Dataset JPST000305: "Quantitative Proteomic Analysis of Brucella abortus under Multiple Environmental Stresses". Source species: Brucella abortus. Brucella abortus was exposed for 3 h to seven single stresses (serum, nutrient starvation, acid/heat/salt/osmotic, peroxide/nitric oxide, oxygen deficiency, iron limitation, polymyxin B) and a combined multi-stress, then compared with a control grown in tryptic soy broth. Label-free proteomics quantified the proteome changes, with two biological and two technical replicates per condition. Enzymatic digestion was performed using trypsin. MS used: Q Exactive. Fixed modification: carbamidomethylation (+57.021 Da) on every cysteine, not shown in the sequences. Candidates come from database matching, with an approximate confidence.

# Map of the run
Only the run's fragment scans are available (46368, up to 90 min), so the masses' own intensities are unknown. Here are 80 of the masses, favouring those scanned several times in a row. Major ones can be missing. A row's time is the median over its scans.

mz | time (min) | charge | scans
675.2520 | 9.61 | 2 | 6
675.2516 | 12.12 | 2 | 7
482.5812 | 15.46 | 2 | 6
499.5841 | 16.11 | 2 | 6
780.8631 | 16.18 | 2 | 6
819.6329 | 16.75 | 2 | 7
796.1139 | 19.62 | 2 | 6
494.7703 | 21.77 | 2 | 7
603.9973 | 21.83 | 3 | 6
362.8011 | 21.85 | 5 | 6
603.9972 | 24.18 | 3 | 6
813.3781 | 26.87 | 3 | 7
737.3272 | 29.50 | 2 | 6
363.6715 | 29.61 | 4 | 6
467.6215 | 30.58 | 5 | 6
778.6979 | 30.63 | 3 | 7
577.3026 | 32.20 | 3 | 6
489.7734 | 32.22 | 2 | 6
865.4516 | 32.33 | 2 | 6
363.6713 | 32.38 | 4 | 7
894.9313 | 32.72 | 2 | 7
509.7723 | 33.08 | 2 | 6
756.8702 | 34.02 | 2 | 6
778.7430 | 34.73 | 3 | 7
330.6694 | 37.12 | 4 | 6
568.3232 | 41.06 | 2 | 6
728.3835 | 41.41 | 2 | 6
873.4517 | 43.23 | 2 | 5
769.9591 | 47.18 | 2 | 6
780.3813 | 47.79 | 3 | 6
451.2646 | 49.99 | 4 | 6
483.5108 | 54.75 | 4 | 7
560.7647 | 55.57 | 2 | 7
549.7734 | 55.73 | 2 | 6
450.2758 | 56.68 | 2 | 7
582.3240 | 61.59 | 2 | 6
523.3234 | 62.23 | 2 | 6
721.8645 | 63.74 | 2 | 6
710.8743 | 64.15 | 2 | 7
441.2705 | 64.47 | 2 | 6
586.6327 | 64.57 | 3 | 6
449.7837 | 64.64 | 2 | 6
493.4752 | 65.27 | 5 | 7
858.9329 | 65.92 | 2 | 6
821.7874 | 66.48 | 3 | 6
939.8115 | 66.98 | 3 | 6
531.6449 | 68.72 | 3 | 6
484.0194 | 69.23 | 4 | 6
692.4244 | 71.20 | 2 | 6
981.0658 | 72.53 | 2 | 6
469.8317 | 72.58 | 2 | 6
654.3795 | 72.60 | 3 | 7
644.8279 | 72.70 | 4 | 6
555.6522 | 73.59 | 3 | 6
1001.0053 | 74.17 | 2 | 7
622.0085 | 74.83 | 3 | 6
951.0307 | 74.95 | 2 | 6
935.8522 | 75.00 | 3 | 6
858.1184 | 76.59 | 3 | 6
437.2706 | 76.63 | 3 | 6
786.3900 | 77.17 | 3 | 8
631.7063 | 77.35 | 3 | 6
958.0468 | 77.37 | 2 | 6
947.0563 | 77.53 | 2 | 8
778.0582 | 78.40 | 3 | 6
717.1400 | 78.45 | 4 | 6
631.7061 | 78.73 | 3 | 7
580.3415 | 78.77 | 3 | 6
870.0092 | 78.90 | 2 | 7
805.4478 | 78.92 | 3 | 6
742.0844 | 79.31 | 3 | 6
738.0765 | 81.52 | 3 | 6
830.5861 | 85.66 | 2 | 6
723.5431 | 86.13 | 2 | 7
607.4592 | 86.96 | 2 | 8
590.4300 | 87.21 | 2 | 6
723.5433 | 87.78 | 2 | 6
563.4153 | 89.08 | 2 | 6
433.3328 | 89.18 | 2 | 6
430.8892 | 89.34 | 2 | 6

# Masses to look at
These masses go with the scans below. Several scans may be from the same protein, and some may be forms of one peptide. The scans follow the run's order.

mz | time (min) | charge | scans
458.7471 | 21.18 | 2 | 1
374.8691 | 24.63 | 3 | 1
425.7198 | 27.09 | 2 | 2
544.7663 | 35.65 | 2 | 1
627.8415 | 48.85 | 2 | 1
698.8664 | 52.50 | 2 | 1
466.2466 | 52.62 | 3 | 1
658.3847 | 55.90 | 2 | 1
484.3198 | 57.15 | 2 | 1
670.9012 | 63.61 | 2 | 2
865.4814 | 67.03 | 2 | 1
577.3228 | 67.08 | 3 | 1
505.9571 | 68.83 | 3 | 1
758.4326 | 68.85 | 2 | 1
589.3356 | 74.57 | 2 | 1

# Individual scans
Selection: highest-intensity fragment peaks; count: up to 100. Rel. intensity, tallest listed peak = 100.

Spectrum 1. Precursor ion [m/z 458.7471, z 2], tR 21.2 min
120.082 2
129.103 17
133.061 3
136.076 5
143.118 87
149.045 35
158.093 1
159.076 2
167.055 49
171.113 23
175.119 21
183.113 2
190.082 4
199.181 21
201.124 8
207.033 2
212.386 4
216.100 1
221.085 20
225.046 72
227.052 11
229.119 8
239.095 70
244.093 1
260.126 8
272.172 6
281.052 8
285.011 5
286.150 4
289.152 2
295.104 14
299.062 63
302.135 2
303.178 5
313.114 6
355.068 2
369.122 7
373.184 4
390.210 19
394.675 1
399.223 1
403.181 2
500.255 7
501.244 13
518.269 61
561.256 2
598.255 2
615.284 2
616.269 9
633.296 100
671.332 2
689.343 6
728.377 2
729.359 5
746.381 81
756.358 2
Rank 1: GIIDQSQR - very high, 99%
Protein: YicC family protein (BruAb1_0485, Q57EQ4)
Explained peaks: 143.118 [a2]; 158.093 [y1-NH3]; 171.113 [b2]; 175.119 [y1]; 201.124 [int ID-CO]; 216.100 [int QS]; 229.119 [int ID]; 244.093 [int DQ]; 286.150 [y2-NH3]; 303.178 [y2]; 373.184 [y3-NH3]; 390.210 [y3]; 399.223 [b4]; 500.255 [y4-H2O]; 501.244 [y4-NH3]; 518.269 [y4]; 615.284 [y5-H2O]; 616.269 [y5-NH3]; 633.296 [y5]; 728.377 [y6-H2O]; 729.359 [y6-NH3]; 746.381 [y6]

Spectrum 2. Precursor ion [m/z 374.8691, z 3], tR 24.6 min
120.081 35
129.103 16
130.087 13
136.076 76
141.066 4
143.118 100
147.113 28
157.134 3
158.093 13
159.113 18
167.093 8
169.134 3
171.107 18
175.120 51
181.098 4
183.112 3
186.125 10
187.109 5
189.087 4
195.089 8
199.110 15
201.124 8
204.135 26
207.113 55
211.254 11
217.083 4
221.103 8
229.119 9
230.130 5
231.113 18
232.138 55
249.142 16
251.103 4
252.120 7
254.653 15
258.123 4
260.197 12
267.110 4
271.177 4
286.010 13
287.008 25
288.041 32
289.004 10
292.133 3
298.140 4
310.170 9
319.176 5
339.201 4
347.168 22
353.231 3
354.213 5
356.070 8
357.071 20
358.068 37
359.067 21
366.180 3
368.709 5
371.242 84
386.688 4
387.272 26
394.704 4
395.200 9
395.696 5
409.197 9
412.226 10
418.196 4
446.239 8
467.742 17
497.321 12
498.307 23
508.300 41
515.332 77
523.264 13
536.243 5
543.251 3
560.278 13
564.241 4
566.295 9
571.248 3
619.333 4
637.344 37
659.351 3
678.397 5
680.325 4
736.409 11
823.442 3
Rank 1: GLESVEHPVR - very high, 99%
Protein: YicC family protein (BruAb1_0485, Q57EQ4)
Explained peaks: 143.118 [a2]; 158.093 [y1-NH3]; 175.120 [y1]; 186.125 [y3 2+]; 254.653 [y4 2+]; 310.170 [y5-H2O 2+]; 319.176 [y5 2+]; 353.231 [y3-H2O]; 354.213 [y3-NH3]; 366.180 [int VEH]; 368.709 [y6 2+]; 371.242 [y3]; 412.226 [y7 2+]; 467.742 [y8-H2O 2+]; 508.300 [y4]; 619.333 [y5-H2O]; 637.344 [y5]; 736.409 [y6]; 823.442 [y7]

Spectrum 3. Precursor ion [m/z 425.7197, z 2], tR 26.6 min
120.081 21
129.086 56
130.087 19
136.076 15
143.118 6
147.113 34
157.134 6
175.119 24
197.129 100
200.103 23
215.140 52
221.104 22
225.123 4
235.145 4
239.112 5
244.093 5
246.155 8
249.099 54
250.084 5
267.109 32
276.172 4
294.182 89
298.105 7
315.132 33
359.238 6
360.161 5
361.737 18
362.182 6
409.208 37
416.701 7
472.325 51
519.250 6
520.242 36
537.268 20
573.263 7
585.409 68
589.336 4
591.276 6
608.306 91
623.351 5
Rank 1: none found

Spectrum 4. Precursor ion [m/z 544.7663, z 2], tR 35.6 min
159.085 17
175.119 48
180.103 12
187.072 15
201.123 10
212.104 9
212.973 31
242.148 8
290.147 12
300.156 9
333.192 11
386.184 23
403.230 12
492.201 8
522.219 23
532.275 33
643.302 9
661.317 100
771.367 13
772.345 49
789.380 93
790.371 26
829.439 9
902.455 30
Rank 1: ADIQEELDR - very high, 99%
Protein: YicC family protein (BruAb1_0485, Q57EQ4)
Explained peaks: 175.119 [y1]; 187.072 [b2]; 242.148 [int IQ]; 290.147 [y2]; 300.156 [b3]; 386.184 [y6-H2O 2+]; 403.230 [y3]; 532.275 [y4]; 643.302 [y5-H2O]; 661.317 [y5]; 771.367 [y6-H2O]; 772.345 [y6-NH3]; 789.380 [y6]; 902.455 [y7]

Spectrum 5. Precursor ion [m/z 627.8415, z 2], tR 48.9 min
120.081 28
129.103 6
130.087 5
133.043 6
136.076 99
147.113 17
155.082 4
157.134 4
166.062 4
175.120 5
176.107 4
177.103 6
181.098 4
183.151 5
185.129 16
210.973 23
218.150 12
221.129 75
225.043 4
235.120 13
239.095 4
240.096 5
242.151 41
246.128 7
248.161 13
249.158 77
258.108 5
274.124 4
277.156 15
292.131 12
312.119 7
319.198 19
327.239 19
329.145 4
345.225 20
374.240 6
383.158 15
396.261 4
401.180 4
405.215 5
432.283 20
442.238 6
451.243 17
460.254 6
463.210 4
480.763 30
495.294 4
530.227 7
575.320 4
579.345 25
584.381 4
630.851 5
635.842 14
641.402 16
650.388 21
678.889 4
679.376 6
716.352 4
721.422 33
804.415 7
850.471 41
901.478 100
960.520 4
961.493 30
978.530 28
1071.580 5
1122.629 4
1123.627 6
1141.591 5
Rank 1: LYQEAAFLATK - very high, 99%
Protein: YicC family protein (BruAb1_0485, Q57EQ4)
Explained peaks: 120.081 [Imm-F]; 129.103 [y1-H2O]; 130.087 [y1-NH3]; 136.076 [Imm-Y]; 147.113 [y1]; 157.134 [int LA-CO]; 185.129 [int LA]; 240.096 [int QE-H2O]; 248.161 [y2]; 249.158 [a2]; 258.108 [int QE]; 277.156 [b2]; 292.131 [int YQ]; 319.198 [y3]; 329.145 [int QEA]; 405.215 [b3]; 432.283 [y4]; 480.763 [y9-H2O 2+]; 579.345 [y5]; 650.388 [y6]; 721.422 [y7]; 850.471 [y8]; 960.520 [y9-H2O]; 961.493 [y9-NH3]; 978.530 [y9]; 1141.591 [y10]
Apparently also in the isolation window: TFCIPHGGGGPGVGPIGVAK/3 at m/z 626.66, with 218.150 [y2]; 374.240 [y4]; 584.381 [y6]; 641.402 [y7]; 1122.629 [y14]

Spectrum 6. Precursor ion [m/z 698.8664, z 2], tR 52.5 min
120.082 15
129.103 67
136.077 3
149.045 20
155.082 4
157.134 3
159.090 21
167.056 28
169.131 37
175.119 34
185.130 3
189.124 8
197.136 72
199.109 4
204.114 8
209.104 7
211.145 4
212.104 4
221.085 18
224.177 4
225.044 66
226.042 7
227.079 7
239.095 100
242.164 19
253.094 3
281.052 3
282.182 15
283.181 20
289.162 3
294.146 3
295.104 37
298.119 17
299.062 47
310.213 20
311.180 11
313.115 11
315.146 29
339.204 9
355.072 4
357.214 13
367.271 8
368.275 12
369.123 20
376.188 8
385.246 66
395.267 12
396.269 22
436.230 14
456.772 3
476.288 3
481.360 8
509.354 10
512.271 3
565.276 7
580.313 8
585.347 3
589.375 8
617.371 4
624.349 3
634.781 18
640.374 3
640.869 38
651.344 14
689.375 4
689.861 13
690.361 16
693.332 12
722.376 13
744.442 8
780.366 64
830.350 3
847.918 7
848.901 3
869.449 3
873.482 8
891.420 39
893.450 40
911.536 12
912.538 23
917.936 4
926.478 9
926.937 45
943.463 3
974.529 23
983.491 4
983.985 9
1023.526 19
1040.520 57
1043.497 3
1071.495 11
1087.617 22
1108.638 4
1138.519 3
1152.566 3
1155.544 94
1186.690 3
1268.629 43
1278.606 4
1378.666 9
Rank 1: KLDFLSQEFNR - very high, 99%
Protein: YicC family protein (BruAb1_0485, Q57EQ4)
Explained peaks: 120.082 [Imm-F]; 175.119 [y1]; 224.177 [b2-H2O]; 289.162 [y2]; 339.204 [b3-H2O]; 357.214 [b3]; 376.188 [int LDF]; 436.230 [y3]; 565.276 [y4]; 589.375 [a5]; 617.371 [b5]; 689.861 [p-H2O 2+]; 690.361 [p-H2O 2+ iso1]; 693.332 [y5]; 780.366 [y6]; 893.450 [y7]; 1040.520 [y8]; 1138.519 [y9-NH3]; 1155.544 [y9]; 1268.629 [y10]
Apparently also in the isolation window: NPVLTENLTGLAR/2 at m/z 699.39, with 212.104 [b2]; 744.442 [y7]; 873.482 [y8]; 974.529 [y9]; 1087.617 [y10]; 1186.690 [y11]

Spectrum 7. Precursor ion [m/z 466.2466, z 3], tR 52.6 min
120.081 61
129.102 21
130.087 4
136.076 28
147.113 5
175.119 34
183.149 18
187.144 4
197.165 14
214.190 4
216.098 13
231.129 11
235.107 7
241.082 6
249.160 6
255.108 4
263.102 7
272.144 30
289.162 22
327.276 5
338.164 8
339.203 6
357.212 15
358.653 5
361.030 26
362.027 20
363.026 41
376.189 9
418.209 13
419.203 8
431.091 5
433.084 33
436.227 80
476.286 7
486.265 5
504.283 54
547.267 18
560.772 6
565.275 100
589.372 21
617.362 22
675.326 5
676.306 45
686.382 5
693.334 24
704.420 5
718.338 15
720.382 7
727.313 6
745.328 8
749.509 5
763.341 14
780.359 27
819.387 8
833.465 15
Same neutral mass as scan 6, in a different charge state and at about the same time. Recurring here: that scan's b3, b5, y1, y2, y3, y4, y5 and y6.
Rank 1: KLDFLSQEFNR - very high, 99%
Protein: YicC family protein (BruAb1_0485, Q57EQ4)
Explained peaks: 120.081 [Imm-F]; 175.119 [y1]; 214.190 [a2]; 216.098 [int SQ]; 235.107 [int DF-CO]; 263.102 [int DF]; 289.162 [y2]; 338.164 [y5-H2O 2+]; 339.203 [b3-H2O]; 357.212 [b3]; 376.189 [int LDF]; 419.203 [y3-NH3]; 436.227 [y3]; 476.286 [a4]; 486.265 [b4-H2O]; 504.283 [b4]; 547.267 [y4-H2O]; 565.275 [y4]; 589.372 [a5]; 617.362 [b5]; 675.326 [y5-H2O]; 676.306 [y5-NH3]; 686.382 [b6-H2O]; 693.334 [y5]; 763.341 [y6-NH3]; 780.359 [y6]

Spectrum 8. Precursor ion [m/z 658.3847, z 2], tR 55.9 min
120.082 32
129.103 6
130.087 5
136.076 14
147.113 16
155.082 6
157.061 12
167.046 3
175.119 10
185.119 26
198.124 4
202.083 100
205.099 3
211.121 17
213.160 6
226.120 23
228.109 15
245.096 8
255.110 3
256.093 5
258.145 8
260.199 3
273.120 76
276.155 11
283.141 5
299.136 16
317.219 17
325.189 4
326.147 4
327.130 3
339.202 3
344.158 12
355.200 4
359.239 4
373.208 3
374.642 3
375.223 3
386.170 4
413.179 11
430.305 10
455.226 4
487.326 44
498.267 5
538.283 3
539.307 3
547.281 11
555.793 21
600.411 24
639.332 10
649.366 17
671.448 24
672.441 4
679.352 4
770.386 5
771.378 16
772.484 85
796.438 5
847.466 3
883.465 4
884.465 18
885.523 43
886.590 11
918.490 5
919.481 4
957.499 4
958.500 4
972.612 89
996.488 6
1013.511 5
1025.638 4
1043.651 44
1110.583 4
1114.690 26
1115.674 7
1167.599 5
Rank 1: SNAASITAIGLGLK - very high, 99%
Protein: YicC family protein (BruAb1_0485, Q57EQ4)
Explained peaks: 129.103 [y1-H2O]; 130.087 [y1-NH3]; 147.113 [y1]; 202.083 [b2]; 255.110 [b3-H2O]; 256.093 [b3-NH3]; 260.199 [y2]; 273.120 [b3]; 317.219 [y3]; 326.147 [b4-H2O]; 327.130 [b4-NH3]; 344.158 [b4]; 373.208 [int ASIT]; 413.179 [b5-H2O]; 430.305 [y4]; 487.326 [y5]; 600.411 [y6]; 671.448 [y7]; 972.612 [y10]; 1025.638 [y11-H2O]; 1043.651 [y11]; 1114.690 [y12]

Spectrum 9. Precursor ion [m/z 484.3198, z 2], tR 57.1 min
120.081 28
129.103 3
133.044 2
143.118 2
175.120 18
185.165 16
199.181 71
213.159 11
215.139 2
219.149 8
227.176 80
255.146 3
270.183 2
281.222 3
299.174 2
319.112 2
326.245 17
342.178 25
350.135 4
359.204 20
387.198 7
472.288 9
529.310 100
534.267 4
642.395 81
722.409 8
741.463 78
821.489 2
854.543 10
Rank 1: LLVLGLPSR - very high, 99%
Protein: Uncharacterized protein (BruAb2_0909, Q576Y8)
Explained peaks: 175.120 [y1]; 185.165 [int LV-CO]; 199.181 [a2]; 213.159 [int LV]; 227.176 [b2]; 270.183 [int VLG]; 326.245 [b3]; 342.178 [y3-NH3]; 359.204 [y3]; 472.288 [y4]; 529.310 [y5]; 642.395 [y6]; 741.463 [y7]; 854.543 [y8]

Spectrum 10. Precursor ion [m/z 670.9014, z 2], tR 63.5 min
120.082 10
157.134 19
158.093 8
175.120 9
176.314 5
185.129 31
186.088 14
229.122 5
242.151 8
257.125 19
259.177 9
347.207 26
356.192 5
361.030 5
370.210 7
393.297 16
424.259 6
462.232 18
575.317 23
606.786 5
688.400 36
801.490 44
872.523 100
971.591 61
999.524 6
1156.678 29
Rank 1: LAGQVALLLDATR - very high, 99%
Protein: YicC family protein (BruAb1_0485, Q57EQ4)
Explained peaks: 157.134 [a2]; 158.093 [y1-NH3]; 175.120 [y1]; 185.129 [b2]; 186.088 [int GQ]; 242.151 [b3]; 257.125 [int AGQ]; 347.207 [y3]; 356.192 [int AGQV]; 370.210 [b4]; 462.232 [y4]; 575.317 [y5]; 688.400 [y6]; 801.490 [y7]; 872.523 [y8]; 971.591 [y9]; 1156.678 [y11]

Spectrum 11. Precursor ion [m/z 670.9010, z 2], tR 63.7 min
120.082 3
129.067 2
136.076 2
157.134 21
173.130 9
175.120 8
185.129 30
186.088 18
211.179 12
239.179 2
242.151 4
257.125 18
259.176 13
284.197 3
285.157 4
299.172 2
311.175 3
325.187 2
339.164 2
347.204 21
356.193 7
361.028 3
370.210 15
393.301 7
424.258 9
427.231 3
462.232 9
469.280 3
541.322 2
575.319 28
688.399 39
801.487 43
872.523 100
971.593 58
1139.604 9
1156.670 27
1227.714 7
Same precursor as scan 10 and at about the same time. Shared peaks include that scan's y3, y4, y5, y6, y7, y8, y9 and y11.
Rank 1: LAGQVALLLDATR - very high, 99%
Protein: YicC family protein (BruAb1_0485, Q57EQ4)
Explained peaks: 129.067 [int AG]; 157.134 [a2]; 175.120 [y1]; 185.129 [b2]; 186.088 [int GQ]; 242.151 [b3]; 257.125 [int AGQ]; 284.197 [int VAL]; 285.157 [int GQV]; 299.172 [int QVA]; 347.204 [y3]; 356.193 [int AGQV]; 370.210 [b4]; 462.232 [y4]; 469.280 [b5]; 541.322 [y10-H2O 2+]; 575.319 [y5]; 688.399 [y6]; 801.487 [y7]; 872.523 [y8]; 971.593 [y9]; 1156.670 [y11]; 1227.714 [y12]

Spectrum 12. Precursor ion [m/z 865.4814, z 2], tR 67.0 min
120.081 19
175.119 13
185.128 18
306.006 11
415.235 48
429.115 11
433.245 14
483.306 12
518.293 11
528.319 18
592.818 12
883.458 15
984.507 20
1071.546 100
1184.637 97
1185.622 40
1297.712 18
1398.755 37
Rank 1: ALFTILSTHLDTIER - very high, 99%
Protein: YicC family protein (BruAb1_0485, Q57EQ4)
Explained peaks: 120.081 [Imm-F]; 175.119 [y1]; 185.128 [b2]; 415.235 [b4-H2O]; 433.245 [b4]; 518.293 [y4]; 528.319 [b5-H2O]; 592.818 [y10 2+]; 883.458 [y7]; 984.507 [y8]; 1071.546 [y9]; 1184.637 [y10]; 1297.712 [y11]; 1398.755 [y12]

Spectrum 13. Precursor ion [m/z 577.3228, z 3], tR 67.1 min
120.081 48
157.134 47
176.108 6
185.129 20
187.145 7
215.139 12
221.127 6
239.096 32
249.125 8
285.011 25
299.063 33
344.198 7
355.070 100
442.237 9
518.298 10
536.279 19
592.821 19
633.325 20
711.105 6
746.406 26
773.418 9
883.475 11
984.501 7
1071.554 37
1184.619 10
The same neutral mass as scan 12, at another charge and at about the same time. The peaks in common include scan 12's b2, y4, y7, y8, y9, y10 and y10 2+.
Rank 1: ALFTILSTHLDTIER - very high, 99%
Protein: YicC family protein (BruAb1_0485, Q57EQ4)
Explained peaks: 120.081 [Imm-F]; 157.134 [a2]; 185.129 [b2]; 187.145 [int TI-CO]; 215.139 [int TI]; 249.125 [int FT]; 442.237 [y7 2+]; 518.298 [y4]; 536.279 [y9 2+]; 592.821 [y10 2+]; 633.325 [y5]; 746.406 [y6]; 773.418 [y13 2+]; 883.475 [y7]; 984.501 [y8]; 1071.554 [y9]; 1184.619 [y10]

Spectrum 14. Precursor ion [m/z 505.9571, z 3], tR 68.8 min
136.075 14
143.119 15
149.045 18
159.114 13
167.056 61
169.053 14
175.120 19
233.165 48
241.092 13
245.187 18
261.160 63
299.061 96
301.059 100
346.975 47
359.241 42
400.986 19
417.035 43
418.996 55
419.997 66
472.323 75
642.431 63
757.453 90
Rank 1: YGLAPASVDGILALR - high, 90%
Protein: YicC family protein (BruAb1_0485, Q57EQ4)
Explained peaks: 136.075 [Imm-Y]; 175.120 [y1]; 359.241 [y3]; 472.323 [y4]; 642.431 [y6]; 757.453 [y7]

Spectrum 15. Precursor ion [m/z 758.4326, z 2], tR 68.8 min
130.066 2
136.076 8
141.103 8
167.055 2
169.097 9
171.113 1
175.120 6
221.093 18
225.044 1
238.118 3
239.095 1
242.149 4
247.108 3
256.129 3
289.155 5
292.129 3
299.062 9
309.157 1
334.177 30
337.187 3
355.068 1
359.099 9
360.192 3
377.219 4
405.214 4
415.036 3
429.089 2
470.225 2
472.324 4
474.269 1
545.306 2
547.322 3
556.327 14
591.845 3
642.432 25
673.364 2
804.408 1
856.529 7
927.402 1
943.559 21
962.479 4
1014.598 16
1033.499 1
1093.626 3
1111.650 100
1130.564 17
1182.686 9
The same neutral mass as scan 14, at another charge and at about the same time. Recurring here: scan 14's y1, y4 and y6.
Rank 1: YGLAPASVDGILALR - very high, 99%
Protein: YicC family protein (BruAb1_0485, Q57EQ4)
Explained peaks: 136.076 [Imm-Y]; 141.103 [int AP-CO]; 169.097 [int AP]; 171.113 [int GL]; 175.120 [y1]; 221.093 [b2]; 238.118 [int PAS-H2O]; 242.149 [int GLA]; 256.129 [int PAS]; 334.177 [b3]; 377.219 [a4]; 405.214 [b4]; 470.225 [int PASVD]; 472.324 [y4]; 547.322 [y11-H2O 2+]; 556.327 [y11 2+]; 591.845 [y12 2+]; 642.432 [y6]; 856.529 [y8]; 943.559 [y9]; 1014.598 [y10]; 1111.650 [y11]; 1182.686 [y12]

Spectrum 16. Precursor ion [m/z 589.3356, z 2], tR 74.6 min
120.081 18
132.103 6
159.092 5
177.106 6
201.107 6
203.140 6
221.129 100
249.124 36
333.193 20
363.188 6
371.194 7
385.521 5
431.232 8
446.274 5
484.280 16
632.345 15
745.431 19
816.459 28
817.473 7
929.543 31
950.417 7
Rank 1: TFLAIADLWK - very high, 99%
Protein: Uncharacterized protein (BruAb2_0909, Q576Y8)
Explained peaks: 120.081 [Imm-F]; 159.092 [Imm-W]; 221.129 [a2]; 249.124 [b2]; 333.193 [y2]; 371.194 [int AIAD]; 446.274 [y3]; 632.345 [y5]; 745.431 [y6]; 816.459 [y7]; 929.543 [y8]

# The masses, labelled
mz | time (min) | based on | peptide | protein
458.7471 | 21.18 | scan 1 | GIIDQSQR | YicC family protein (Q57EQ4)
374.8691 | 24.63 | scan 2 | GLESVEHPVR | YicC family protein (Q57EQ4)
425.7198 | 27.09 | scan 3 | unknown | -
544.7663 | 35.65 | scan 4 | ADIQEELDR | YicC family protein (Q57EQ4)
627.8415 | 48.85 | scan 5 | LYQEAAFLATK | YicC family protein (Q57EQ4)
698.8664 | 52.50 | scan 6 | KLDFLSQEFNR | YicC family protein (Q57EQ4)
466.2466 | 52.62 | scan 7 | KLDFLSQEFNR | YicC family protein (Q57EQ4)
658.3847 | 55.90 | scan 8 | SNAASITAIGLGLK | YicC family protein (Q57EQ4)
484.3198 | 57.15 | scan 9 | LLVLGLPSR | Uncharacterized protein (Q576Y8)
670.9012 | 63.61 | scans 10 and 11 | LAGQVALLLDATR | YicC family protein (Q57EQ4)
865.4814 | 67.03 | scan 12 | ALFTILSTHLDTIER | YicC family protein (Q57EQ4)
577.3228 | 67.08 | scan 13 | ALFTILSTHLDTIER | YicC family protein (Q57EQ4)
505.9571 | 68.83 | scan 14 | YGLAPASVDGILALR | YicC family protein (Q57EQ4)
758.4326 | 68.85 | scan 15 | YGLAPASVDGILALR | YicC family protein (Q57EQ4)
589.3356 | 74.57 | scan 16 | TFLAIADLWK | Uncharacterized protein (Q576Y8)

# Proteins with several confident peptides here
- Scans 1, 2, 4, 5, 6, 7, 8, 10, 11, 12, 13, 14 and 15: 9 peptides of YicC family protein (BruAb1_0485, Q57EQ4). These scans cover residues 46-55, 103-125, 160-174, 194-206, 213-232, 253-263 and 272-285 of its 299 residues.
- Scans 9 and 16: 2 peptides of Uncharacterized protein (BruAb2_0909, Q576Y8). These scans cover residues 22-31 and 38-46 of its 158 residues.